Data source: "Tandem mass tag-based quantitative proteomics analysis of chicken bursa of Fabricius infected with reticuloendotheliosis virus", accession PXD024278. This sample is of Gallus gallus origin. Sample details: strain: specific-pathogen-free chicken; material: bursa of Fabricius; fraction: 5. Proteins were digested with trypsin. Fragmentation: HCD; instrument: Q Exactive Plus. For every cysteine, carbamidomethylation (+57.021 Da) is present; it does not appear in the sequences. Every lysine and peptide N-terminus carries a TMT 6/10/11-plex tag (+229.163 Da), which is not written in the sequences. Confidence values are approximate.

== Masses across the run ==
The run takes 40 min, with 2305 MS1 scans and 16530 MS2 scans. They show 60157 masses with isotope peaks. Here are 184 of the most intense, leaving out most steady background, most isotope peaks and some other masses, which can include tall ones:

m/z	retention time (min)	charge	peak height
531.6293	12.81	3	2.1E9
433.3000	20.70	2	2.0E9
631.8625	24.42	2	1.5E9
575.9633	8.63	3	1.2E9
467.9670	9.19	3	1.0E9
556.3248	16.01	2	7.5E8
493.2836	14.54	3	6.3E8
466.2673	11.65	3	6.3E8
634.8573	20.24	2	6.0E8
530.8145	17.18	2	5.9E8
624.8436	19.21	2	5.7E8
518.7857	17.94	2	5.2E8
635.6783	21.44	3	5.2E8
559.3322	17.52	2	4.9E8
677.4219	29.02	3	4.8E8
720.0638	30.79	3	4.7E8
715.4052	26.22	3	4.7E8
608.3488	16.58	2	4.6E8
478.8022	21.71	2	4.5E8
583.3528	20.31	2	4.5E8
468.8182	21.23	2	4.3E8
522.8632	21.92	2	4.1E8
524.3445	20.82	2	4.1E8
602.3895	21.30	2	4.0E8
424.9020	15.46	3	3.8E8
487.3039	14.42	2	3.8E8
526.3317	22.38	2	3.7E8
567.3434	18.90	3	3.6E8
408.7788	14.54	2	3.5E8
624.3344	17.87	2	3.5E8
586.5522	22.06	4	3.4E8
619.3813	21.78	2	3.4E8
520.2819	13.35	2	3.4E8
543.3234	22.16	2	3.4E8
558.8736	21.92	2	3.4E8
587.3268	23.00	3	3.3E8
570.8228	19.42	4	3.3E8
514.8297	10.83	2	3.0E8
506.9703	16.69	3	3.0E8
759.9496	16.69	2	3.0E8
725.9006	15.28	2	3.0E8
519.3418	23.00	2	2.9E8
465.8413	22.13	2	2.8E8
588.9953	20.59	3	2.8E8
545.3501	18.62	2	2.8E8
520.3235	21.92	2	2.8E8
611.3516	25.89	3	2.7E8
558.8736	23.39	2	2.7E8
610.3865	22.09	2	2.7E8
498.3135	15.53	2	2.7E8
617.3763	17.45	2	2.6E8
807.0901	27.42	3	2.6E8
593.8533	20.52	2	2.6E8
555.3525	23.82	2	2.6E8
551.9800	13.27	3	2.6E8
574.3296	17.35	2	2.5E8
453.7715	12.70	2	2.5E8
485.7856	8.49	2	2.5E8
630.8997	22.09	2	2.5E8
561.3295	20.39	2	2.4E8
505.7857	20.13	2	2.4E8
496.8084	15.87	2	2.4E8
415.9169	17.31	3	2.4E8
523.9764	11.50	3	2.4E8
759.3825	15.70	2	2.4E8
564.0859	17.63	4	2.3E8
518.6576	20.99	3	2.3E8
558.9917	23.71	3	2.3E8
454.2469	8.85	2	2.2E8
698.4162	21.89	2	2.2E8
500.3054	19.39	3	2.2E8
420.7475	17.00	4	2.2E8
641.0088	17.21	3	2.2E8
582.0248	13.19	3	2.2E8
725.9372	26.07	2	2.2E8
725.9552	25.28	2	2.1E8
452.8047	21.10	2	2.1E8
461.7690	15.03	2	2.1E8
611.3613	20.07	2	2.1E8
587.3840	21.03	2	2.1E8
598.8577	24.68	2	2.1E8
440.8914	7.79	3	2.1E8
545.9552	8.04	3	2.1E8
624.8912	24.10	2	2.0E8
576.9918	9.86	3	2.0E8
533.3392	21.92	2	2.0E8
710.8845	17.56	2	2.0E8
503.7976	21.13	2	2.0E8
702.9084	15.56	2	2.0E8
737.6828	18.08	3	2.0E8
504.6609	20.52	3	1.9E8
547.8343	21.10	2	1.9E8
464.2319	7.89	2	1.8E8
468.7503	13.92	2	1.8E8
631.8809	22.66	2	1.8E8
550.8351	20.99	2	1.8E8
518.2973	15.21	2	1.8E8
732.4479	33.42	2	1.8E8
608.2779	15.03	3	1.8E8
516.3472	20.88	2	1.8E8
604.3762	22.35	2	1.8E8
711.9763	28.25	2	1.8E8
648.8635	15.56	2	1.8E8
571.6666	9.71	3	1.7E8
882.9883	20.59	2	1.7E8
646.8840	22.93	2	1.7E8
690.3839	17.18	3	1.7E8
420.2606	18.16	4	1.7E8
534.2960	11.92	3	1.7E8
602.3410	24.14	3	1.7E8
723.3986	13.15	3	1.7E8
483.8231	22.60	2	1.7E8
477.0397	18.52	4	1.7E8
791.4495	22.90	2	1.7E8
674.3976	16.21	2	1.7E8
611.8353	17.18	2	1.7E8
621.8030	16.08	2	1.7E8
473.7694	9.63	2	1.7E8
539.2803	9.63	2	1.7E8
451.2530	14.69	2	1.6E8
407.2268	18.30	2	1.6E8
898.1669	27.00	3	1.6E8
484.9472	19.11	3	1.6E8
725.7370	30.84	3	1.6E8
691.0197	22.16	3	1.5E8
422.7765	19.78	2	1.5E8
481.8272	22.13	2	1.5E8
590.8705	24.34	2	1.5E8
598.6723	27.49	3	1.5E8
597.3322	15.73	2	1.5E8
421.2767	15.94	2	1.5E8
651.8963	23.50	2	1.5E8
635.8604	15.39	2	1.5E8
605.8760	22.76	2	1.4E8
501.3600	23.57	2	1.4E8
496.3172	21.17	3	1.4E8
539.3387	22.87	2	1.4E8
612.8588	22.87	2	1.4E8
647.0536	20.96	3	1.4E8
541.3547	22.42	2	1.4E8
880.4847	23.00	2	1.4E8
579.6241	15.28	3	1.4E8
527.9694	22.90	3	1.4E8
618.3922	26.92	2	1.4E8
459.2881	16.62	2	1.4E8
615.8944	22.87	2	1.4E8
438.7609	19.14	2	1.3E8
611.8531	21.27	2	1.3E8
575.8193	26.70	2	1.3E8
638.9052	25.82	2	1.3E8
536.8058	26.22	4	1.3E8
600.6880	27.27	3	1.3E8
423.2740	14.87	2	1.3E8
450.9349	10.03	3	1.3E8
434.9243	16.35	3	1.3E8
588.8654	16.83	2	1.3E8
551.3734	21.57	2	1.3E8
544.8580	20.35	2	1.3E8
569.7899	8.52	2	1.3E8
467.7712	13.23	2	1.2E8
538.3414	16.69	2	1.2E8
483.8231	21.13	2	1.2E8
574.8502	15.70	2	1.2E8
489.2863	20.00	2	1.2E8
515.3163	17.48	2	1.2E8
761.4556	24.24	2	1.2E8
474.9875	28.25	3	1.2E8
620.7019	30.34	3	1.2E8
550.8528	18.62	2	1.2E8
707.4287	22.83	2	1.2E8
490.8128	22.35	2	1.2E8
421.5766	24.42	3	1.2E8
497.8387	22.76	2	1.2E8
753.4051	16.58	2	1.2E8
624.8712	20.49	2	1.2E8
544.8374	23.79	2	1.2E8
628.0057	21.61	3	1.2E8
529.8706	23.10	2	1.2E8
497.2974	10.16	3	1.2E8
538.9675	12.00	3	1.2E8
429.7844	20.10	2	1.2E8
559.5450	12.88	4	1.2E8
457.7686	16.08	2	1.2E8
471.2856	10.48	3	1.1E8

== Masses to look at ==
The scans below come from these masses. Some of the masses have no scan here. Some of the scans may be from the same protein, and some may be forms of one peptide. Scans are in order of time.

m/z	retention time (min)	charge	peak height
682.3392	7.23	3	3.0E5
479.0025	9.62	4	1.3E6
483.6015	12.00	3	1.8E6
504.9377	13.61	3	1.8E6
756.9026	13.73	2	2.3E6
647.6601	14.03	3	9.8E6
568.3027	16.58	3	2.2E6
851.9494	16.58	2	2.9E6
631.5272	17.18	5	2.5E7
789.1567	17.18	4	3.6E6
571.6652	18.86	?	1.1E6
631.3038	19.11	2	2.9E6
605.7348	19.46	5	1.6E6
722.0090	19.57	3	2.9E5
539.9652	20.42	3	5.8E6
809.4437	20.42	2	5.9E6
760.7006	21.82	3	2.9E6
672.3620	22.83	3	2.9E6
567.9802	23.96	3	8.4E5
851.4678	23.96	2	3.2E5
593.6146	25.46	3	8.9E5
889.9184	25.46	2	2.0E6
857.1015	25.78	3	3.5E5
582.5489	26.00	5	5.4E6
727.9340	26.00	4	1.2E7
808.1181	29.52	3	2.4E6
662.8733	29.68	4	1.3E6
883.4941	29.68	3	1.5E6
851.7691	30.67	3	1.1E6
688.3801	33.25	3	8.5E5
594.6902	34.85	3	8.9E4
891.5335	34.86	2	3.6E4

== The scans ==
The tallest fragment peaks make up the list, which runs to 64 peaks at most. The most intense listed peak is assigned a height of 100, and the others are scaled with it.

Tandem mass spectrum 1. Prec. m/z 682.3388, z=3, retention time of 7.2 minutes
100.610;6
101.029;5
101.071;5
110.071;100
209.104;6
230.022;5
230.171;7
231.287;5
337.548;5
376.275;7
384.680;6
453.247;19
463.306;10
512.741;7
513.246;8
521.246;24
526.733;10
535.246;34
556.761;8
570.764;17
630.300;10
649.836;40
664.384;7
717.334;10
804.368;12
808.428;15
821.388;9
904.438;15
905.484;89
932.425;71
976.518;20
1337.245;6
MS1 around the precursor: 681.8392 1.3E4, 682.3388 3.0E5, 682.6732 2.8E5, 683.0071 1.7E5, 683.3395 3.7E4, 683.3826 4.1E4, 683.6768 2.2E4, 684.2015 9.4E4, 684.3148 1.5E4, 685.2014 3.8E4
Putative peptide: DGGGGGSSQHAPGSSNSK [very strong, 99%]
Matched peaks: {"y1+": 376.28, "y2+": 463.31, "y4+": 664.38, "y6+": 808.43, "y7+": 905.48, "y7++": 453.25, "y8+": 976.52, "b6+": 630.30, "b7+": 717.33, "b8+": 804.37, "b9+": 932.43, "b10++": 535.25, "b11++": 570.76, "b10-NH3++": 526.73, "internal HA": 209.10, "Q immonium": 101.07, "H immonium": 110.07, "tag ion": 230.17}

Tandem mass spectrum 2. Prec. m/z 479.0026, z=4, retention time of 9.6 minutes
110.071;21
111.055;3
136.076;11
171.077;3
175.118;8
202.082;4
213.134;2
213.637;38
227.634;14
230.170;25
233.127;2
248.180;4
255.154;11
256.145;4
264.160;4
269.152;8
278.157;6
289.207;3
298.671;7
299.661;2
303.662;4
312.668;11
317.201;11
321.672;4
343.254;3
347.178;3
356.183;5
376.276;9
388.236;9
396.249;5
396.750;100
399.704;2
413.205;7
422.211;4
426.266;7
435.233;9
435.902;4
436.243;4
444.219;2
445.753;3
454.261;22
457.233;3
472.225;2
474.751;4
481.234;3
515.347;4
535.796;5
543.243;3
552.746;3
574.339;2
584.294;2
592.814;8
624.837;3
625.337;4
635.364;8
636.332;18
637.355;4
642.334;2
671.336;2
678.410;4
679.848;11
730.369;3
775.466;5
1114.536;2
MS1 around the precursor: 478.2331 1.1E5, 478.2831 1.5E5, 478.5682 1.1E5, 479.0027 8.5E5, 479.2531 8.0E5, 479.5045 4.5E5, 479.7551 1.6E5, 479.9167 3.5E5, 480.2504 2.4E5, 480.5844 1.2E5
Putative peptide: SHTSSNYDPYRK [very strong, 99%]
Matched peaks: {"y1+": 376.28, "y4++": 396.75, "y6++": 535.80, "y7++": 592.81, "y8++": 636.33, "y9++": 679.85, "y10++": 730.37, "b1+": 317.20, "b2+": 454.26, "b2++": 227.63, "b3++": 278.16, "b4+": 642.33, "b4++": 321.67, "b6++": 422.21, "y2-NH3+": 515.35, "y3-NH3+": 678.41, "y4-NH3+": 775.47, "y4-NH3++": 388.24, "y5-NH3++": 445.75, "y9-NH3++": 671.34, "b3-H2O++": 269.15, "b4-H2O++": 312.67, "b5-H2O++": 356.18, "b6-H2O++": 413.21, "b8-NH3++": 552.75, "a1+": 289.21, "a2+": 426.27, "prec-NH3++++": 474.75, "internal SN": 202.08, "H immonium": 110.07, "Y immonium": 136.08, "tag ion": 230.17}

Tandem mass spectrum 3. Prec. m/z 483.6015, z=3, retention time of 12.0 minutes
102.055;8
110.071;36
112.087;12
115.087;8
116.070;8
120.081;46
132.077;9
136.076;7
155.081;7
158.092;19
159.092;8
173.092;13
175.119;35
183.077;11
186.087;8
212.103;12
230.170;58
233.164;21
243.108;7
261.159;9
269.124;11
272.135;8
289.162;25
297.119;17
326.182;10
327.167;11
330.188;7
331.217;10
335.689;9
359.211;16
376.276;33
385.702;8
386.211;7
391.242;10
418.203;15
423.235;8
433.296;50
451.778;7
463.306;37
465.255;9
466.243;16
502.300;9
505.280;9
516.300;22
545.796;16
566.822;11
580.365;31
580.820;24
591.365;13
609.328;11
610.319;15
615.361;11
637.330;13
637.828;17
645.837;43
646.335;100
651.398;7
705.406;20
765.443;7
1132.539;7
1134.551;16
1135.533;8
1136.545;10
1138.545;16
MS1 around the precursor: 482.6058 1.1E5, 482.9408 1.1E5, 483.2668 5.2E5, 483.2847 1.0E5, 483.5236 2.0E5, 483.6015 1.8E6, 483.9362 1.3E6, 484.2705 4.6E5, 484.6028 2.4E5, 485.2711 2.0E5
Putative peptide: EWKEEGGR [very strong, 98%]
Matched peaks: {"y1+": 175.12, "y3+": 289.16, "y4+": 418.20, "y7++": 545.80, "b1+": 359.21, "b3++": 451.78, "b4++": 516.30, "b5++": 580.82, "b6++": 609.33, "y1-NH3+": 158.09, "y3-NH3+": 272.14, "a1+": 331.22, "E immonium": 102.06, "R-NH3 immonium": 112.09, "W immonium": 159.09, "tag ion": 230.17}

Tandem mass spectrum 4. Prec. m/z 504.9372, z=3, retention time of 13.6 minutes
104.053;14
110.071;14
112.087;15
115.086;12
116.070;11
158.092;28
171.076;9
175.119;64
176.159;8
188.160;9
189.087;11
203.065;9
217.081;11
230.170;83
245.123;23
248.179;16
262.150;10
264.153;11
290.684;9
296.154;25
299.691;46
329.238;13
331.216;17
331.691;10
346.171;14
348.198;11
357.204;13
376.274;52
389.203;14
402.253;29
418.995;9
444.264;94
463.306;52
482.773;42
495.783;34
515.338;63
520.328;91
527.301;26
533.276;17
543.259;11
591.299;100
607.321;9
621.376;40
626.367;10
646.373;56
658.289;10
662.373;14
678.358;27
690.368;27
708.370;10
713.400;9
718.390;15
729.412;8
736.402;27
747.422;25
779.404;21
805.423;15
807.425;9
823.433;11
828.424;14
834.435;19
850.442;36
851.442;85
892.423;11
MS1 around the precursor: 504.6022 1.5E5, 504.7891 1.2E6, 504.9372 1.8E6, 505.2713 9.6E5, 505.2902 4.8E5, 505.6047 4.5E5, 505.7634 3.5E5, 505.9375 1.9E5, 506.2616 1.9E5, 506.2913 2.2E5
Putative peptide: VDM(+15.99)VSDTGSK [very strong, 99%]
Matched peaks: {"y1+": 376.27, "y2+": 463.31, "y3+": 520.33, "y4+": 621.38, "y5+": 736.40, "y6+": 823.43, "b1+": 329.24, "b2+": 444.26, "b3+": 591.30, "b4+": 690.37, "b6+": 892.42, "y5-H2O+": 718.39, "y6-H2O+": 805.42, "b3-CH4SO+": 527.30, "b4-CH4SO+": 626.37, "b5-CH4SO+": 713.40, "b6-CH4SO+": 828.42, "a4+": 662.37, "M immonium": 104.05, "tag ion": 230.17}

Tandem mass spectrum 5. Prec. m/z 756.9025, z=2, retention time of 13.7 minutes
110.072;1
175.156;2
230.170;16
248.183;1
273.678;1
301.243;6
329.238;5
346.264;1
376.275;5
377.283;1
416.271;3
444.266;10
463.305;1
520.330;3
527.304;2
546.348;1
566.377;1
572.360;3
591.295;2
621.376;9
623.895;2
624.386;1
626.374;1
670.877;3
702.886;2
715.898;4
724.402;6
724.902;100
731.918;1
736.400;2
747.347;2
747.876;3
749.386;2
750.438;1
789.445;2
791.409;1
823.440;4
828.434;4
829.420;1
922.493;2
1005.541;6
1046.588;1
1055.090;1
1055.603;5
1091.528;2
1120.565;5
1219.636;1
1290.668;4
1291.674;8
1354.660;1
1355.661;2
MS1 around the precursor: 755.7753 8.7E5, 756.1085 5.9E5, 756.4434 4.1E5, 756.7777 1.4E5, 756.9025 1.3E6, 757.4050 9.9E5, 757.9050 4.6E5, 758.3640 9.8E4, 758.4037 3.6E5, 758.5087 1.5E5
Same neutral mass as scan 4, in a different charge state and at about the same time. Recurring here: that scan's b2+, b3+, y1+, y2+, y3+, y4+, y5+ and y6+.
Putative peptide: VDM(+15.99)VSDTGSK [very strong, 99%]
Matched peaks: {"y1+": 376.28, "y2+": 463.31, "y3+": 520.33, "y4+": 621.38, "y5+": 736.40, "y6+": 823.44, "y7+": 922.49, "b1+": 329.24, "b2+": 444.27, "b3+": 591.30, "y8-CH4SO+": 1005.54, "y9-CH4SO+": 1120.57, "b3-CH4SO+": 527.30, "b4-CH4SO+": 626.37, "b6-CH4SO+": 828.43, "a1+": 301.24, "a2+": 416.27, "prec-CH4SO++": 724.90, "tag ion": 230.17}

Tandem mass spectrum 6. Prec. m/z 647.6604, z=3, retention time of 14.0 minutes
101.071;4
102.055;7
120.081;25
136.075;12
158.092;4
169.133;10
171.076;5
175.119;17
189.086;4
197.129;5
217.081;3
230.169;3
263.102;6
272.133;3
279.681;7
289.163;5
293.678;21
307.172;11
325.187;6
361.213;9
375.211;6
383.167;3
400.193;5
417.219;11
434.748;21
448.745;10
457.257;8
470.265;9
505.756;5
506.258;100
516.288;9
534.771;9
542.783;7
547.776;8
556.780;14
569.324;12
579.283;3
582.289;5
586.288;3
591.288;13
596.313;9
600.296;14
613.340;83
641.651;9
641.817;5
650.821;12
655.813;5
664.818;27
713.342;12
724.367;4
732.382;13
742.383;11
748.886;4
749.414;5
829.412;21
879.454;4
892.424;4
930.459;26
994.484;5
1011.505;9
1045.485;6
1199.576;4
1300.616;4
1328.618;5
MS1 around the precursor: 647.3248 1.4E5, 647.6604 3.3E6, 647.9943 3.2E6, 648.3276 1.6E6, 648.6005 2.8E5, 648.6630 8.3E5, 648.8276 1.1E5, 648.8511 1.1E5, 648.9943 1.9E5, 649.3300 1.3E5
Putative peptide: RAEYFDTSEPVQNR [very strong, 99%]
Matched peaks: {"y1+": 175.12, "y2+": 289.16, "y3+": 417.22, "y4+": 516.29, "y5+": 613.34, "y5++": 307.17, "y6+": 742.38, "y7+": 829.41, "y8+": 930.46, "y9+": 1045.49, "b3++": 293.68, "b4+": 749.41, "b4++": 375.21, "b5++": 448.75, "b6+": 1011.51, "b6++": 506.26, "b7++": 556.78, "b8+": 1199.58, "b8++": 600.30, "b9+": 1328.62, "b9++": 664.82, "b10++": 713.34, "y1-NH3+": 158.09, "y2-NH3+": 272.13, "y3-NH3+": 400.19, "y5-NH3+": 596.31, "y6-H2O+": 724.37, "b3-NH3+": 569.32, "b4-NH3+": 732.38, "b5-NH3+": 879.45, "b6-NH3+": 994.48, "b7-H2O++": 547.78, "b8-H2O++": 591.29, "b9-H2O++": 655.81, "prec-H2O+++": 641.65, "internal PV-CO": 169.13, "internal TS-H2O": 171.08, "internal TS": 189.09, "internal PV": 197.13, "internal DT": 217.08, "internal FD": 263.10, "internal PVQ": 325.19, "Q immonium": 101.07, "E immonium": 102.06, "F immonium": 120.08, "Y immonium": 136.08, "tag ion": 230.17}

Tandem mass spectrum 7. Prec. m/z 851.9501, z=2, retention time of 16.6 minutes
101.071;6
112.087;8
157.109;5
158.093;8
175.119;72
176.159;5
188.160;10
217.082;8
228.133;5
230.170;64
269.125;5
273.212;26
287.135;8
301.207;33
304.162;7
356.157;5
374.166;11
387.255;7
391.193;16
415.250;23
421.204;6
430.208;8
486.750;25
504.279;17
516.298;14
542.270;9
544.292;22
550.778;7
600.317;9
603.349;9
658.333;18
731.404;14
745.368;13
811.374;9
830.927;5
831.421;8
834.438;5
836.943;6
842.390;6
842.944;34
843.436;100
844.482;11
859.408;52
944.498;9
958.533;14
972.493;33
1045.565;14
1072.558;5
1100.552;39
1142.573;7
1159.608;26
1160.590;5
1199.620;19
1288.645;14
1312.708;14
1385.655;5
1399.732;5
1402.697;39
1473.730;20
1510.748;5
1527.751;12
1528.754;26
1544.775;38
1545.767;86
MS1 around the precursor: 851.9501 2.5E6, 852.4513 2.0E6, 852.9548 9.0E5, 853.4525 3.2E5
Putative peptide: ANENSNIQVLSER [very strong, 99%]
Matched peaks: {"y1+": 175.12, "y2+": 304.16, "y3+": 391.19, "y4+": 504.28, "y5+": 603.35, "y6+": 731.40, "y7+": 844.48, "y8+": 958.53, "y9+": 1045.57, "y10+": 1159.61, "y11+": 1288.65, "y12+": 1402.70, "b1+": 301.21, "b2+": 415.25, "b3+": 544.29, "b4+": 658.33, "b5+": 745.37, "b6+": 859.41, "b7+": 972.49, "b8+": 1100.55, "b9+": 1199.62, "b10+": 1312.71, "b11+": 1399.73, "y1-H2O+": 157.11, "y1-NH3+": 158.09, "y2-NH3+": 287.14, "y3-NH3+": 374.17, "y10-NH3+": 1142.57, "y12-NH3+": 1385.66, "b6-NH3+": 842.39, "a1+": 273.21, "a2+": 387.26, "a3+": 516.30, "a6+": 831.42, "a7+": 944.50, "a8+": 1072.56, "prec-H2O++": 842.94, "prec-NH3++": 843.44, "internal SE": 217.08, "internal NI": 228.13, "Q immonium": 101.07, "R-NH3 immonium": 112.09, "tag ion": 230.17}

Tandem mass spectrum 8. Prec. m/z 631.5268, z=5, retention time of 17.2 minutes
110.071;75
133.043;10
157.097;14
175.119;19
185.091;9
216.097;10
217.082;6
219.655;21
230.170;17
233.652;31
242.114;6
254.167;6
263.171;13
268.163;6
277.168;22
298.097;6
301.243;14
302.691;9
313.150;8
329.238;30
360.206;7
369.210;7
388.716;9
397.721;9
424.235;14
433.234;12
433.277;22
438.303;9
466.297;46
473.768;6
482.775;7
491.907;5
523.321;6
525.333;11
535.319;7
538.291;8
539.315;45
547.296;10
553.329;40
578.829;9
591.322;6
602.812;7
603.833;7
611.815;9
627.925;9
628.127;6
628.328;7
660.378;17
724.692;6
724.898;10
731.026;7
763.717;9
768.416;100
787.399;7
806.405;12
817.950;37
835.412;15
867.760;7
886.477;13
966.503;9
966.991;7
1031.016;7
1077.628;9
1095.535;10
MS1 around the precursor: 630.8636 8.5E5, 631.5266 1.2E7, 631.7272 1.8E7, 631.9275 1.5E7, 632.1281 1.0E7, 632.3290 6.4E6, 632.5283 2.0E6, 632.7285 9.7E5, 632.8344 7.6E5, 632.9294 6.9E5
Putative peptide: VHSPSGAVEECHVSELEPDKYAVR [very strong, 99%]
Matched peaks: {"y1+": 175.12, "y5++": 433.28, "y7+": 1077.63, "y7++": 539.32, "y8++": 603.83, "y9++": 660.38, "y10++": 724.90, "y11++": 768.42, "y12++": 817.95, "y13++": 886.48, "y13+++": 591.32, "y14++": 966.50, "y15++": 1031.02, "y16++": 1095.54, "y17+++": 763.72, "y18+++": 787.40, "y19+++": 806.41, "y20+++": 835.41, "y21+++": 867.76, "b1+": 329.24, "b2+": 466.30, "b2++": 233.65, "b3+": 553.33, "b3++": 277.17, "b5++": 369.21, "b6++": 397.72, "b8++": 482.78, "b9++": 547.30, "b10++": 611.82, "b3-H2O+": 535.32, "b3-H2O++": 268.16, "b5-H2O++": 360.21, "b6-H2O++": 388.72, "b7-H2O++": 424.24, "b8-H2O++": 473.77, "b9-H2O++": 538.29, "b10-H2O++": 602.81, "a1+": 301.24, "a2+": 438.30, "a3+": 525.33, "prec-H2O^5": 627.93, "internal SP-CO": 157.10, "internal SP": 185.09, "internal SGA": 216.10, "internal SE": 217.08, "internal PSG": 242.11, "internal CH": 298.10, "internal PSGA": 313.15, "H immonium": 110.07, "C(cam) immonium": 133.04, "tag ion": 230.17, "prec-H2O^5 iso1": 628.13, "prec-H2O^5 iso2": 628.33}

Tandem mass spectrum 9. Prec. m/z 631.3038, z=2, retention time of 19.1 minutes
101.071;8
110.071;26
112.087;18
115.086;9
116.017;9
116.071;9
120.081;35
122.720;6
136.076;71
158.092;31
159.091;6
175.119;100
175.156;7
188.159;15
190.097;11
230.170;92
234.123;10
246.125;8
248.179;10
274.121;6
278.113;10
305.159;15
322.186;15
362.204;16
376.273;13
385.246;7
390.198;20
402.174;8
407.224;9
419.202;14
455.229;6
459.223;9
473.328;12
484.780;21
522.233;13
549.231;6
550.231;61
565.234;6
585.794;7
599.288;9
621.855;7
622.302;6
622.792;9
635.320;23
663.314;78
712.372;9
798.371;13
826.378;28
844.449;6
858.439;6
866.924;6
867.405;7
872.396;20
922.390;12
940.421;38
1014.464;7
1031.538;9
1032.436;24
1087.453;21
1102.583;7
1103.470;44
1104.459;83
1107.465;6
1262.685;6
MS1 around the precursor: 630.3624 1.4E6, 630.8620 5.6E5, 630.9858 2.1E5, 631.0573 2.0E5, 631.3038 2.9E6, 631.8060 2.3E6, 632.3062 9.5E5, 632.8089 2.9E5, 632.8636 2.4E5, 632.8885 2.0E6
Putative peptide: CCLYNFR [very strong, 99%]
Matched peaks: {"y1+": 175.12, "y2+": 322.19, "y4+": 599.29, "y5+": 712.37, "y6+": 872.40, "b1+": 390.20, "b2+": 550.23, "b3+": 663.31, "b4+": 826.38, "b5+": 940.42, "y1-NH3+": 158.09, "y2-NH3+": 305.16, "y3-NH3+": 419.20, "a1+": 362.20, "a2+": 522.23, "a3+": 635.32, "prec-H2O++": 622.30, "prec-NH3++": 622.79, "internal CL-CO": 246.13, "internal CL": 274.12, "internal YN": 278.11, "R-NH3 immonium": 112.09, "F immonium": 120.08, "Y immonium": 136.08, "tag ion": 230.17}

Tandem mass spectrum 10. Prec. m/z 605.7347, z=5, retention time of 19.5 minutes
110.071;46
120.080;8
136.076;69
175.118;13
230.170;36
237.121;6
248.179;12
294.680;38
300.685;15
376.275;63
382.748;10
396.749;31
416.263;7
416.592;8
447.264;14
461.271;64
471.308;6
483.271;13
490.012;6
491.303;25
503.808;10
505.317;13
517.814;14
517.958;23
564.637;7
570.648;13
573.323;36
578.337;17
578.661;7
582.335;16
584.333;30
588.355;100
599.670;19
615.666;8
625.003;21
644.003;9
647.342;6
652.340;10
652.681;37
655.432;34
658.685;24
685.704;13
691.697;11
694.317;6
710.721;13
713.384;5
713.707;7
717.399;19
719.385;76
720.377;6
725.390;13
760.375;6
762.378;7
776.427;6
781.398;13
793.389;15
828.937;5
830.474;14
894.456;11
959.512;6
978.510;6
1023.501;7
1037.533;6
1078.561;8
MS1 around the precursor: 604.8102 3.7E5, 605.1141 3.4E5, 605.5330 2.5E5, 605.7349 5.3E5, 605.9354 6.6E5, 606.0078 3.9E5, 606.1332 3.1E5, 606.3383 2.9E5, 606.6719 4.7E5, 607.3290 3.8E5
Putative peptide: RVDIHDNKDGTYTVTYVPDK selected as M+1 [very strong, 99%]
Matched peaks: {"y1+": 376.28, "y2+": 491.30, "y3+": 588.36, "y3++": 294.68, "b3++": 300.69, "b6++": 483.27, "b9++": 776.43, "b9+++": 517.96, "b11+++": 570.65, "b12+++": 625.00, "b13+++": 658.69, "b15+++": 725.39, "b13-H2O++": 978.51, "H immonium": 110.07, "Y immonium": 136.08, "tag ion": 230.17}

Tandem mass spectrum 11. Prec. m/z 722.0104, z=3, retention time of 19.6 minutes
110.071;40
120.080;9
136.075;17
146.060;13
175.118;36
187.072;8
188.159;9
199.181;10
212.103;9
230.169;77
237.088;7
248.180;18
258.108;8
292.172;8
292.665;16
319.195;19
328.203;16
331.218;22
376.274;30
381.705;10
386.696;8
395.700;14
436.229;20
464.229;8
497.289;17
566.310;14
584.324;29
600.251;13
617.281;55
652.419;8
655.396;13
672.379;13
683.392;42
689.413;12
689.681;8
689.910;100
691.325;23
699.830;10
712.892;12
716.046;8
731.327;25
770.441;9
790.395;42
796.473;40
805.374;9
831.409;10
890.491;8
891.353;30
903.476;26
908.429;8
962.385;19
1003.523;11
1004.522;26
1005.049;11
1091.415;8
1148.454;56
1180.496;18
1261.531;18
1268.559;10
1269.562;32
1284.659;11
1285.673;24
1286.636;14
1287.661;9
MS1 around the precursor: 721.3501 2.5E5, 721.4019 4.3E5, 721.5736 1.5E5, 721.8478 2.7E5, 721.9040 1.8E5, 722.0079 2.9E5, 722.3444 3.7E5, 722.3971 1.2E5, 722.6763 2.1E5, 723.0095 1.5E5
Putative peptide: TP(+15.99)CSVLIGEACNPNACR [moderate, 75%]
Matched peaks: {"y1+": 175.12, "y5+": 617.28, "y6+": 731.33, "y7+": 891.35, "y8+": 962.39, "y9+": 1091.42, "y10+": 1148.45, "y11+": 1261.53, "b1+": 331.22, "b4+": 691.33, "b5+": 790.40, "b6+": 903.48, "y5-NH3+": 600.25, "internal GEA": 258.11, "tag ion": 230.17}

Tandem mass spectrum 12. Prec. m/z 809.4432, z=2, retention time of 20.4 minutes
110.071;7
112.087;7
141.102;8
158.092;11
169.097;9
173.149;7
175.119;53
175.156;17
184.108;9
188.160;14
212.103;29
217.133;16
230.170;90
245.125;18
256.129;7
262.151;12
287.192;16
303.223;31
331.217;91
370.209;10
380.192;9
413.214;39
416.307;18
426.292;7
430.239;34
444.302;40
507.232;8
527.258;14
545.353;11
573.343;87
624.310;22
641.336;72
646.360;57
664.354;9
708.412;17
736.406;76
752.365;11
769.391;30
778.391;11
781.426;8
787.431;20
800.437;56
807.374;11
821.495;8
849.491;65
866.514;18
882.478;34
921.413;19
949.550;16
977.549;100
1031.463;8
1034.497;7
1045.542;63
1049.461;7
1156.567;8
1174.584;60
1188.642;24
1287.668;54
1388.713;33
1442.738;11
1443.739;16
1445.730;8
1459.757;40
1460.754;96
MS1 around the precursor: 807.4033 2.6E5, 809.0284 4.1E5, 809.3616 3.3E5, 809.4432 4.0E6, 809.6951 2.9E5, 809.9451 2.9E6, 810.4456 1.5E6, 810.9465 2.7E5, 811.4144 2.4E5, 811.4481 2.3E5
Putative peptide: TIEYLQPNPASR [very strong, 99%]
Matched peaks: {"y1+": 175.12, "y2+": 262.15, "y4+": 430.24, "y6+": 641.34, "y7+": 769.39, "y8+": 882.48, "y9+": 1045.54, "y10+": 1174.58, "y11+": 1287.67, "b1+": 331.22, "b2+": 444.30, "b3+": 573.34, "b4+": 736.41, "b5+": 849.49, "b6+": 977.55, "b8+": 1188.64, "y1-NH3+": 158.09, "y2-NH3+": 245.13, "y4-NH3+": 413.21, "y5-NH3+": 527.26, "y6-NH3+": 624.31, "y7-NH3+": 752.37, "y10-H2O+": 1156.57, "b2-H2O+": 426.29, "a1+": 303.22, "a2+": 416.31, "a3+": 545.35, "a4+": 708.41, "a5+": 821.50, "a6+": 949.55, "prec-H2O++": 800.44, "internal PA-CO": 141.10, "internal PA": 169.10, "internal PN-CO": 184.11, "internal PN": 212.10, "internal PAS": 256.13, "internal PNPA": 380.19, "R-NH3 immonium": 112.09, "tag ion": 230.17}

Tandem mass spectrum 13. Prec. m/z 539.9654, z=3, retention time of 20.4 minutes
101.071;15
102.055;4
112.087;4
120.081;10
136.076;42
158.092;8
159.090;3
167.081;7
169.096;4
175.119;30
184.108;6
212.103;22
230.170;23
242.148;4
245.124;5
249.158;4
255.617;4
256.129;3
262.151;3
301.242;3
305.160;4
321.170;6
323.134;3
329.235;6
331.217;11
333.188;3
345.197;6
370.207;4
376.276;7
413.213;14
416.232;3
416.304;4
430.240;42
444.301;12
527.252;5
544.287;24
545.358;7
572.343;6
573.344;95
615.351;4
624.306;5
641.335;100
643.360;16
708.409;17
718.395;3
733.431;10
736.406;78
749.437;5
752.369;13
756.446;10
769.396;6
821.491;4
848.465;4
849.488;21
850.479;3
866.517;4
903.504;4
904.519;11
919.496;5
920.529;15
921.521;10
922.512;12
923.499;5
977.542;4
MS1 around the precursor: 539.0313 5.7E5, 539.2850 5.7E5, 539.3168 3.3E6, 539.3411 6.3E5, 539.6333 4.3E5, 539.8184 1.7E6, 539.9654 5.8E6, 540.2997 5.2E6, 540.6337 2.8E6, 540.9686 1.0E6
The same neutral mass as scan 12, at another charge and at about the same time. Shared peaks include scan 12's b4+, b5+, b6+, y1+, y2+, y4+, y6+ and y7+.
Putative peptide: TIEYLQPNPASR [very strong, 99%]
Matched peaks: {"y1+": 175.12, "y2+": 262.15, "y3+": 333.19, "y4+": 430.24, "y5+": 544.29, "y6+": 641.34, "y6++": 321.17, "y7+": 769.40, "b1+": 331.22, "b2+": 444.30, "b3+": 573.34, "b4+": 736.41, "b5+": 849.49, "b6+": 977.54, "y1-NH3+": 158.09, "y2-NH3+": 245.12, "y4-NH3+": 413.21, "y5-NH3+": 527.25, "y6-NH3+": 624.31, "y7-NH3+": 752.37, "b4-H2O+": 718.40, "a2+": 416.30, "a4+": 708.41, "a5+": 821.49, "internal PA": 169.10, "internal PN-CO": 184.11, "internal PN": 212.10, "internal LQ": 242.15, "internal PAS": 256.13, "Q immonium": 101.07, "E immonium": 102.06, "R-NH3 immonium": 112.09, "Y immonium": 136.08, "tag ion": 230.17}

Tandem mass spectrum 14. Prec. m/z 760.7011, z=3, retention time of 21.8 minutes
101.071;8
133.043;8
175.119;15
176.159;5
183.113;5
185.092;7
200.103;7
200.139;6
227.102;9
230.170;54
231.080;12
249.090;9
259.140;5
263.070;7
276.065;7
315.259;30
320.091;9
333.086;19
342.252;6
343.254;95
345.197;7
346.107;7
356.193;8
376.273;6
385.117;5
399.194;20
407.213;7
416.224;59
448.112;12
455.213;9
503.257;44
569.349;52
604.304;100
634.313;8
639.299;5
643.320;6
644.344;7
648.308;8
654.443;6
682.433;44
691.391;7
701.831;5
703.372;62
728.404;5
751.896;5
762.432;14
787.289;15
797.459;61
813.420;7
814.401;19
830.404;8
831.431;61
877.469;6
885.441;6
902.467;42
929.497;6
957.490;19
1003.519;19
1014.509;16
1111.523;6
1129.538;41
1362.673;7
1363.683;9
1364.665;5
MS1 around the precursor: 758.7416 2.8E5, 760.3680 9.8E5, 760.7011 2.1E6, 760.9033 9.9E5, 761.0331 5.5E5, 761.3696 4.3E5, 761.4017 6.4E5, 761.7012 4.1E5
Putative peptide: IPEIDCGDM(+15.99)TAQVTSPSGR selected as M+1 [very strong, 99%]
Matched peaks: {"y1+": 175.12, "y4+": 416.22, "y5+": 503.26, "y6+": 604.30, "y7+": 703.37, "y8+": 831.43, "y9+": 902.47, "y10+": 1003.52, "b1+": 343.25, "b3+": 569.35, "b4+": 682.43, "b5+": 797.46, "b6+": 957.49, "b7+": 1014.51, "b8+": 1129.54, "y4-NH3+": 399.19, "y4-NH3++": 200.10, "y8-H2O+": 813.42, "y8-NH3+": 814.40, "y8-H2O++": 407.21, "y9-NH3+": 885.44, "b8-H2O+": 1111.52, "a1+": 315.26, "a6+": 929.50, "internal SP": 185.09, "internal PE": 227.10, "internal M(+15.99)T-H2O": 231.08, "internal M(+15.99)T": 249.09, "internal DM(+15.99)": 263.07, "internal DC": 276.07, "internal GDM(+15.99)": 320.09, "internal DCG": 333.09, "internal DCGD": 448.11, "internal PEID": 455.21, "Q immonium": 101.07, "C(cam) immonium": 133.04, "tag ion": 230.17}

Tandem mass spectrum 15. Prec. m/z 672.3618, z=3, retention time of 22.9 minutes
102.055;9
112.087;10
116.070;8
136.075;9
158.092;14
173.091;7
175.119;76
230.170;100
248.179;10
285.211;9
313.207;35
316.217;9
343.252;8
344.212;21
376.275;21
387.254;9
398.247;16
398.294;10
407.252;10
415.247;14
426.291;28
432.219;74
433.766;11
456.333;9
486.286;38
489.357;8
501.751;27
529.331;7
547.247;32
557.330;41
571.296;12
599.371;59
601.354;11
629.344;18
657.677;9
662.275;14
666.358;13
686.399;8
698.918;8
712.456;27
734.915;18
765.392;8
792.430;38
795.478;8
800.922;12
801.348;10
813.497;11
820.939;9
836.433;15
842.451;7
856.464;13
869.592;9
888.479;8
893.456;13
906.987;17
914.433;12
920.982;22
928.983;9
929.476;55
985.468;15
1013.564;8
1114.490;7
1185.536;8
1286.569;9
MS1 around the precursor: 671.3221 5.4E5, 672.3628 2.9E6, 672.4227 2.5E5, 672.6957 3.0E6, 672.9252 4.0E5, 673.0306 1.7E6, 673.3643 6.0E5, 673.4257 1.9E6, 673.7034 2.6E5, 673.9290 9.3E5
Putative peptide: NAALLTAEALRDDGAER [very strong, 99%]
Matched peaks: {"y1+": 175.12, "y4+": 432.22, "y5+": 547.25, "y6+": 662.28, "y9++": 501.75, "y14++": 765.39, "y15++": 800.92, "y16++": 836.43, "b1+": 344.21, "b2+": 415.25, "b3+": 486.29, "b4+": 599.37, "b5+": 712.46, "b6+": 813.50, "b8+": 1013.56, "b12++": 734.92, "b13++": 792.43, "b14++": 820.94, "b15++": 856.46, "b16++": 920.98, "y1-NH3+": 158.09, "y7-NH3+": 801.35, "y8-NH3+": 914.43, "y9-NH3+": 985.47, "y10-NH3+": 1114.49, "y11-NH3+": 1185.54, "b6-H2O+": 795.48, "a1+": 316.22, "a2+": 387.25, "prec-H2O+++": 666.36, "internal TA": 173.09, "E immonium": 102.06, "R-NH3 immonium": 112.09, "tag ion": 230.17}

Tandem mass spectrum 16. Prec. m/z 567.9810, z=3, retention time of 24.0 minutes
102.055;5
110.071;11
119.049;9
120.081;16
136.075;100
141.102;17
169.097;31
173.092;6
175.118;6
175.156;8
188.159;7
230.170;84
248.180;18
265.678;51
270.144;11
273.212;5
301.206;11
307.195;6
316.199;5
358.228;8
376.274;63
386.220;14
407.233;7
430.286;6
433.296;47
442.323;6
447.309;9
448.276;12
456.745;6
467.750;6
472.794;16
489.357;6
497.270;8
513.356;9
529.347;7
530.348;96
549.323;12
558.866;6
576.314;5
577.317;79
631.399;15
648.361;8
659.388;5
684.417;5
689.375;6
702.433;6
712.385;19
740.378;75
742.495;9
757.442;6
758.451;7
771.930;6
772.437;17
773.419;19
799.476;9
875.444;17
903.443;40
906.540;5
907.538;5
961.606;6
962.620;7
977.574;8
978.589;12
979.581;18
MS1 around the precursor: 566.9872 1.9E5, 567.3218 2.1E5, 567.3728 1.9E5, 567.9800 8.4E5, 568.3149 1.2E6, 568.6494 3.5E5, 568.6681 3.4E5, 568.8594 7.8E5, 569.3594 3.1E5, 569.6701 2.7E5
Putative peptide: AFEYYPATPGK [very strong, 99%]
Matched peaks: {"y1+": 376.27, "y2+": 433.30, "y3+": 530.35, "y3++": 265.68, "y4+": 631.40, "y4++": 316.20, "y5+": 702.43, "b1+": 301.21, "b2+": 448.28, "b3+": 577.32, "b4+": 740.38, "b5+": 903.44, "y4-H2O++": 307.20, "y5-H2O+": 684.42, "a1+": 273.21, "a3+": 549.32, "a4+": 712.39, "a5+": 875.44, "internal PA-CO": 141.10, "internal PA": 169.10, "internal AT": 173.09, "internal PAT": 270.14, "E immonium": 102.06, "F immonium": 120.08, "Y immonium": 136.08, "tag ion": 230.17}

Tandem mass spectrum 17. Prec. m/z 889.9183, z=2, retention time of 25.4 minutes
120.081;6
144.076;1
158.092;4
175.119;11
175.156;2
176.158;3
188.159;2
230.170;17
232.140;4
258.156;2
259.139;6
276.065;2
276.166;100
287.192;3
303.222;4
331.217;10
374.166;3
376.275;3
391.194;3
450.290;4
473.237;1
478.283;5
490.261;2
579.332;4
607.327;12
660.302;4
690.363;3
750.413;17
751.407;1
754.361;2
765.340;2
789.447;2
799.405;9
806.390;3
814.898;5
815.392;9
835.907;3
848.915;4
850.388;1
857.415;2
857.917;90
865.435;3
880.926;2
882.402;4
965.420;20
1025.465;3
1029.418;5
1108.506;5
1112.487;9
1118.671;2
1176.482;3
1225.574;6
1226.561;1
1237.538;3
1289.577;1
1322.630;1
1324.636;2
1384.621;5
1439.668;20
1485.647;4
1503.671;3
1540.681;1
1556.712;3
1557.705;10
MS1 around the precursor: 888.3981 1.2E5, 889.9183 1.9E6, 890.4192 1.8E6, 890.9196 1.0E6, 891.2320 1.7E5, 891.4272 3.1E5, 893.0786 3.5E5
Putative peptide: TFEM(+15.99)CDFIVDTR [very strong, 99%]
Matched peaks: {"y1+": 175.12, "y2+": 276.17, "y3+": 391.19, "y4+": 490.26, "y6+": 750.41, "y7+": 865.44, "y8+": 1025.47, "b1+": 331.22, "b2+": 478.28, "b3+": 607.33, "b4+": 754.36, "b6+": 1029.42, "b7+": 1176.48, "b8+": 1289.58, "b10+": 1503.67, "y1-NH3+": 158.09, "y2-H2O+": 258.16, "y2-NH3+": 259.14, "y3-NH3+": 374.17, "y4-NH3+": 473.24, "y9-CH4SO+": 1108.51, "y11-CH4SO+": 1384.62, "b4-CH4SO+": 690.36, "b6-CH4SO+": 965.42, "b7-CH4SO+": 1112.49, "b8-CH4SO+": 1225.57, "b9-CH4SO+": 1324.64, "b10-CH4SO+": 1439.67, "b10-H2O+": 1485.65, "a1+": 303.22, "a2+": 450.29, "a3+": 579.33, "prec-CH4SO++": 857.92, "internal CD": 276.07, "F immonium": 120.08, "tag ion": 230.17}

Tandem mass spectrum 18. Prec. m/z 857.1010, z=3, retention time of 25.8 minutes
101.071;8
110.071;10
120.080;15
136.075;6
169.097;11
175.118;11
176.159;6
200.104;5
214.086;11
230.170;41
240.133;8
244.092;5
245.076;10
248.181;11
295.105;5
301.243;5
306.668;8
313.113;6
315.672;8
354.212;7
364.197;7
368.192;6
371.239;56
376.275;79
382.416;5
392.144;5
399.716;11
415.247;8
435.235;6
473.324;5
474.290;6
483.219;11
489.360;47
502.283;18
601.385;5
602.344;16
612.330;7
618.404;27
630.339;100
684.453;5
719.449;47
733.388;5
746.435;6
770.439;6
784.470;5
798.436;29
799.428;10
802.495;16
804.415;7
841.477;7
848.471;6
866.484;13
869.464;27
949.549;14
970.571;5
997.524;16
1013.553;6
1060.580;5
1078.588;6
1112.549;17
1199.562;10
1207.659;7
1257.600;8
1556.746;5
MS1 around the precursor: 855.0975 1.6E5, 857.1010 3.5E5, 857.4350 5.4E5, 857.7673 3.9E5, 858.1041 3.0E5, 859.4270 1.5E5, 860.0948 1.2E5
Putative peptide: GQSQPAAQDSLDEFM(+15.99)TEIK [very strong, 99%]
Matched peaks: {"y1+": 376.28, "y2+": 489.36, "y3+": 618.40, "y4+": 719.45, "y5+": 866.48, "y6+": 1013.55, "y8+": 1257.60, "b2+": 415.25, "b3+": 502.28, "b4+": 630.34, "b6+": 798.44, "b7+": 869.46, "b8+": 997.52, "b9+": 1112.55, "b13+": 1556.75, "y3-NH3+": 601.39, "y5-H2O+": 848.47, "y6-CH4SO+": 949.55, "b4-H2O+": 612.33, "a3+": 474.29, "a4+": 602.34, "a6+": 770.44, "internal PA": 169.10, "internal AQ": 200.10, "internal PAA": 240.13, "internal QD": 244.09, "internal DE": 245.08, "internal QPAA": 368.19, "internal DEF": 392.14, "internal PAAQD": 483.22, "Q immonium": 101.07, "F immonium": 120.08, "tag ion": 230.17}

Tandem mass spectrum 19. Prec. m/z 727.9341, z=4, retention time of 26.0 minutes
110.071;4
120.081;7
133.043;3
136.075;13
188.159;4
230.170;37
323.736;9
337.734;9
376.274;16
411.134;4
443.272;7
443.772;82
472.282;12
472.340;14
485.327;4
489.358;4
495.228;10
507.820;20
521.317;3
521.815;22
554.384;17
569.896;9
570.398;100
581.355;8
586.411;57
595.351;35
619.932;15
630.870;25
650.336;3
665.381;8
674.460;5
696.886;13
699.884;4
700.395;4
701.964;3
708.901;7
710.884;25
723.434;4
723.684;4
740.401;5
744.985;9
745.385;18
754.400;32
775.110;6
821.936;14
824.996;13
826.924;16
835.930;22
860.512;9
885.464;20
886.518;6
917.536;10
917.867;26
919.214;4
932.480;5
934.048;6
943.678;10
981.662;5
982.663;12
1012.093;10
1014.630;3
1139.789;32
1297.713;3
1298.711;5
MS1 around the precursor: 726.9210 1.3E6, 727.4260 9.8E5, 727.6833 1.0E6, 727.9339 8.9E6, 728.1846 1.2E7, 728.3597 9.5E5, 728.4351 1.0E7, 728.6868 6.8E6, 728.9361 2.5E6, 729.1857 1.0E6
Putative peptide: SKPDGVFACSYVPVKPIK [very strong, 99%]
Matched peaks: {"y1+": 376.27, "y2+": 489.36, "y3+": 586.41, "y4++": 472.34, "y6+": 1139.79, "y6++": 570.40, "y7++": 619.93, "y9++": 744.99, "y10++": 825.00, "y11++": 860.51, "y12++": 934.05, "y14++": 1012.09, "b2+": 674.46, "b2++": 337.73, "b4++": 443.77, "b5++": 472.28, "b6++": 521.82, "b7++": 595.35, "b8++": 630.87, "b9++": 710.88, "b10++": 754.40, "b11++": 835.93, "b12++": 885.46, "b15+++": 775.11, "b11-H2O++": 826.92, "prec-H2O++++": 723.43, "internal CSY": 411.13, "internal PVK": 554.38, "F immonium": 120.08, "C(cam) immonium": 133.04, "Y immonium": 136.08, "tag ion": 230.17, "prec-H2O++++ iso1": 723.68}

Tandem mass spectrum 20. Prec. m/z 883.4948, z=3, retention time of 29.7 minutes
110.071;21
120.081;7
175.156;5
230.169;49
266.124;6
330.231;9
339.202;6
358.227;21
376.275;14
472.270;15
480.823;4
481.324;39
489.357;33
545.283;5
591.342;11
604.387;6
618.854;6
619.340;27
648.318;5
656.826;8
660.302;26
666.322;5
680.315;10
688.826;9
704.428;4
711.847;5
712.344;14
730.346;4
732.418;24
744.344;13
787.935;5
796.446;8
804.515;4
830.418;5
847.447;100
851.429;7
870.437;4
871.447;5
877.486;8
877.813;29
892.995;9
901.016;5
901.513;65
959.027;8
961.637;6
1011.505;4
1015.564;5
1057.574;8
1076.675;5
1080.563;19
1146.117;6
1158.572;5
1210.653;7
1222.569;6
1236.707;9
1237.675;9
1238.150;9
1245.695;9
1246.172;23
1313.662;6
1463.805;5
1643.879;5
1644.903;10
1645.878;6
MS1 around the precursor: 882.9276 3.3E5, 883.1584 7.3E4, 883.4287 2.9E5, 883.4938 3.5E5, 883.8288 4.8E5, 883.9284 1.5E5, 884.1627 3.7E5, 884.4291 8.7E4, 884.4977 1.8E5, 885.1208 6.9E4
Putative peptide: QNFIDPLQNLCDKDLK [very strong, 99%]
Matched peaks: {"y1+": 376.28, "y2+": 489.36, "y3+": 604.39, "y4+": 961.64, "y4++": 481.32, "y5+": 1076.68, "y6+": 1236.71, "y6++": 618.85, "y8+": 1463.81, "y9++": 796.45, "y11++": 901.51, "y12++": 959.03, "y13++": 1015.56, "y15++": 1146.12, "b1+": 358.23, "b2+": 472.27, "b3+": 619.34, "b4+": 732.42, "b5+": 847.45, "b7+": 1057.57, "b14++": 1080.56, "y9-NH3++": 787.94, "y11-NH3++": 893.00, "b5-NH3+": 830.42, "a1+": 330.23, "a3+": 591.34, "a4+": 704.43, "prec-H2O+++": 877.49, "prec-NH3+++": 877.81, "internal PLQ": 339.20, "F immonium": 120.08, "tag ion": 230.17}

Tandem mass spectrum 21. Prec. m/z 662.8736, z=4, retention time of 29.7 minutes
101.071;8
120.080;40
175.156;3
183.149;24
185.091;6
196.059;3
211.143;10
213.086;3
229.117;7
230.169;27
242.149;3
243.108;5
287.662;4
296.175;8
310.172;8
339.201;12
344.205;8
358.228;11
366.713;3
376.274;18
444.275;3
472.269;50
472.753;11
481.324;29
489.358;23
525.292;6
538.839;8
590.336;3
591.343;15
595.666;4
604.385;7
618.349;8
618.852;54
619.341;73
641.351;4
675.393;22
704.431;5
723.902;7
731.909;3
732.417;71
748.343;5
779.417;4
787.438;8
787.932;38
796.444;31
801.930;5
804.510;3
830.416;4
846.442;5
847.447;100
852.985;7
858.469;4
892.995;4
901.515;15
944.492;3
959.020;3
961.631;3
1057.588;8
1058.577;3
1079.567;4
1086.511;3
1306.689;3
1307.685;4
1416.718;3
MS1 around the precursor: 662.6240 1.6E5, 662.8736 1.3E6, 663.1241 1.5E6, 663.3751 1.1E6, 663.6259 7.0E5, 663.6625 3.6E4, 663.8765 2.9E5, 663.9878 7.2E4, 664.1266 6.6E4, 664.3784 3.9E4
The same neutral mass as scan 20, in a different charge state and at about the same time. Shared peaks include that scan's y1+, y2+, y3+, y4++, y6++, y9++, y11++ and y12++.
Putative peptide: QNFIDPLQNLCDKDLK [very strong, 99%]
Matched peaks: {"y1+": 376.27, "y2+": 489.36, "y3+": 604.39, "y4++": 481.32, "y5++": 538.84, "y6++": 618.85, "y7++": 675.39, "y9++": 796.44, "y10++": 852.99, "y11++": 901.52, "y12++": 959.02, "b1+": 358.23, "b2+": 472.27, "b3+": 619.34, "b4+": 732.42, "b5+": 847.45, "b6+": 944.49, "b7+": 1057.59, "y8-NH3++": 723.90, "y9-H2O++": 787.44, "y9-NH3++": 787.93, "y11-NH3++": 893.00, "b5-NH3+": 830.42, "a2+": 444.28, "a3+": 591.34, "a4+": 704.43, "internal PL-CO": 183.15, "internal DP-CO": 185.09, "internal PL": 211.14, "internal DP": 213.09, "internal ID": 229.12, "internal LQ": 242.15, "internal QN": 243.11, "internal PLQ": 339.20, "internal CDKD": 748.34, "Q immonium": 101.07, "F immonium": 120.08, "tag ion": 230.17}

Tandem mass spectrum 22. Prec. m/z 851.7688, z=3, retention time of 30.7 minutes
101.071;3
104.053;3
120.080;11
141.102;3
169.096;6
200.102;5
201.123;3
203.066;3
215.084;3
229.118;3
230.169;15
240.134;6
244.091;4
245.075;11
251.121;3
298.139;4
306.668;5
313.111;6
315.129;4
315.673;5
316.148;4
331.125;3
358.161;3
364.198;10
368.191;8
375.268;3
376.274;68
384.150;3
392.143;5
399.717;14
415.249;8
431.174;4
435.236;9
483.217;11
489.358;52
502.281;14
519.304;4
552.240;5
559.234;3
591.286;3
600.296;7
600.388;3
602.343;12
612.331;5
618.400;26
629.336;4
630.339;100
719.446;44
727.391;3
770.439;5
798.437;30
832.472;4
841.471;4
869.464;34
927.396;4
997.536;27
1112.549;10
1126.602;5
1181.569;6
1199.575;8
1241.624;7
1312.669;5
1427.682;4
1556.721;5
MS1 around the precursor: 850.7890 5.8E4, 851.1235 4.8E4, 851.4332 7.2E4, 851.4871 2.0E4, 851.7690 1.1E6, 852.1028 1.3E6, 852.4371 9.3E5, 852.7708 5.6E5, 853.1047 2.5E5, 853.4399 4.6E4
Compared with scan 18, the neutral mass is about 16.00 Da lighter. The peaks in common include that scan's b4+, b7+, b9+, b13+, y1+, y2+, y3+ and y4+. Shifted by that mass: scan 18's y8+ to 1241.62.
Putative peptide: GQSQPAAQDSLDEFMTEIK [very strong, 99%]
Matched peaks: {"y1+": 376.27, "y2+": 489.36, "y3+": 618.40, "y4+": 719.45, "y7+": 1126.60, "y8+": 1241.62, "b2+": 415.25, "b3+": 502.28, "b4+": 630.34, "b5+": 727.39, "b7+": 869.46, "b9+": 1112.55, "b10+": 1199.58, "b11+": 1312.67, "b12+": 1427.68, "b13+": 1556.72, "y3-H2O+": 600.39, "y5-H2O+": 832.47, "b4-H2O+": 612.33, "b10-H2O+": 1181.57, "a4+": 602.34, "a7+": 841.47, "internal PA-CO": 141.10, "internal PA": 169.10, "internal AQ": 200.10, "internal SL": 201.12, "internal DS": 203.07, "internal LD": 229.12, "internal PAA": 240.13, "internal QD": 244.09, "internal DE": 245.08, "internal DSL-H2O": 298.14, "internal QDS-H2O": 313.11, "internal AQD": 315.13, "internal DSL": 316.15, "internal QDS": 331.13, "internal LDE": 358.16, "internal QPAA": 368.19, "internal DEF": 392.14, "internal DSLD": 431.17, "internal PAAQD": 483.22, "Q immonium": 101.07, "M immonium": 104.05, "F immonium": 120.08, "tag ion": 230.17}

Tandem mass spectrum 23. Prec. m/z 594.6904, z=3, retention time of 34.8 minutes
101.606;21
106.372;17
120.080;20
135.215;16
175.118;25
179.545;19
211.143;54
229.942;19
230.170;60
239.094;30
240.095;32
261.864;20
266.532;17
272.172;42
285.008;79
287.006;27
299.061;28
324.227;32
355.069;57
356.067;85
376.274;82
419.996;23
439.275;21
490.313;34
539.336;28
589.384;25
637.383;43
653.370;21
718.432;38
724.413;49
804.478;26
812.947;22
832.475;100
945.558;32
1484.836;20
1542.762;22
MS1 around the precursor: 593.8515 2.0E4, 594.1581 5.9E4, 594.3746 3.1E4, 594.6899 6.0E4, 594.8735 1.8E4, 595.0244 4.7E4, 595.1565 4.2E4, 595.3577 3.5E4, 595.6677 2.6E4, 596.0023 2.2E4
Putative peptide: FLVENILANYK [very strong, 99%]
Matched peaks: {"y1+": 376.27, "y2+": 539.34, "y3+": 653.37, "y4+": 724.41, "b2+": 490.31, "b3+": 589.38, "b4+": 718.43, "b5+": 832.48, "b6+": 945.56, "a5+": 804.48, "F immonium": 120.08, "tag ion": 230.17}

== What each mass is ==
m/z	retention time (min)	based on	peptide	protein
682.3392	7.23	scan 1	DGGGGGSSQHAPGSSNSK	CDK12
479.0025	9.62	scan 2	SHTSSNYDPYRK	CDK12
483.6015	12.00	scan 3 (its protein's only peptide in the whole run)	EWKEEGGR	DHCR24 (rests on one peptide)
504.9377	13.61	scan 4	VDM(+15.99)VSDTGSK	FLNB
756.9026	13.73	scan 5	VDM(+15.99)VSDTGSK	FLNB
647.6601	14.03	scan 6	RAEYFDTSEPVQNR	Pre-mRNA-splicing factor SYF1 (Q5ZI64)
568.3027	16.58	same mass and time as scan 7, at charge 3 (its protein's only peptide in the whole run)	ANENSNIQVLSER	FIP1L1 (rests on one peptide)
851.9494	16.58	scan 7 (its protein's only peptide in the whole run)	ANENSNIQVLSER	FIP1L1 (rests on one peptide)
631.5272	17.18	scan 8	VHSPSGAVEECHVSELEPDKYAVR	FLNB
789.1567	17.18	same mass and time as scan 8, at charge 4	VHSPSGAVEECHVSELEPDKYAVR	FLNB
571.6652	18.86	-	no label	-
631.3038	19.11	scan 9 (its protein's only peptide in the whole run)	CCLYNFR	RBM10 (rests on one peptide)
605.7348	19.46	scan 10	RVDIHDNKDGTYTVTYVPDK selected as M+1	FLNB
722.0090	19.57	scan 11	TP(+15.99)CSVLIGEACNPNACR (uncertain)	FLNB, if the peptide is right
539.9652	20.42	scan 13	TIEYLQPNPASR	SH3GL1 (or a close relative)
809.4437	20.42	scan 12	TIEYLQPNPASR	SH3GL1 (or a close relative)
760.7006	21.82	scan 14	IPEIDCGDM(+15.99)TAQVTSPSGR selected as M+1	FLNB
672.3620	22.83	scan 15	NAALLTAEALRDDGAER	Pre-mRNA-splicing factor SYF1 (Q5ZI64)
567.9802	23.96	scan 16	AFEYYPATPGK	FLNB
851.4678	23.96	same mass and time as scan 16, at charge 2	AFEYYPATPGK	FLNB
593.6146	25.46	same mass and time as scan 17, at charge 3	TFEM(+15.99)CDFIVDTR	FLNB
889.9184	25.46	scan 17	TFEM(+15.99)CDFIVDTR	FLNB
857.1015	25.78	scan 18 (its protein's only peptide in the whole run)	GQSQPAAQDSLDEFM(+15.99)TEIK	SLC4A1AP (rests on one peptide)
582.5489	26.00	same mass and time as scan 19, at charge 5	SKPDGVFACSYVPVKPIK	FLNB
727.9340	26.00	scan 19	SKPDGVFACSYVPVKPIK	FLNB
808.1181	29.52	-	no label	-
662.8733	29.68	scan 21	QNFIDPLQNLCDKDLK	SH3GL1
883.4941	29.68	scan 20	QNFIDPLQNLCDKDLK	SH3GL1
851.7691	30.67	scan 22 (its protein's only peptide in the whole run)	GQSQPAAQDSLDEFMTEIK	SLC4A1AP (rests on one peptide)
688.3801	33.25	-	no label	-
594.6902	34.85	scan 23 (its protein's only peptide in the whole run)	FLVENILANYK	RAB32 (rests on one peptide)
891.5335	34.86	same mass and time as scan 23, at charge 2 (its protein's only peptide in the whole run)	FLVENILANYK	RAB32 (rests on one peptide)

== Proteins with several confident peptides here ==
- Scans 1 and 2: 2 peptides of Cyclin-dependent kinase 12 (CDK12, E1BUG0). These scans cover residues 12-29 and 252-263 of its 1478 residues.
- Scans 4, 5, 8, 10, 14, 16, 17 and 19: 7 peptides of Filamin B (FLNB, A0A1D5NYG3). These scans cover residues 531-541, 717-734, 1187-1196, 1614-1633, 2067-2078, 2171-2189 and 2373-2396 of its 2652 residues. Scan 11 may belong here too.
- Scans 6 and 15: 2 peptides of Pre-mRNA-splicing factor SYF1 (RCJMB04_29p4, Q5ZI64). These scans cover residues 338-351 and 641-657 of its 716 residues.
- Scans 12, 13, 20 and 21: 2 peptides of Endophilin-A2 (SH3GL1, Q8AXV0). These scans cover residues 54-65 and 137-152 of its 367 residues. 1 of the peptides could also come from a close relative.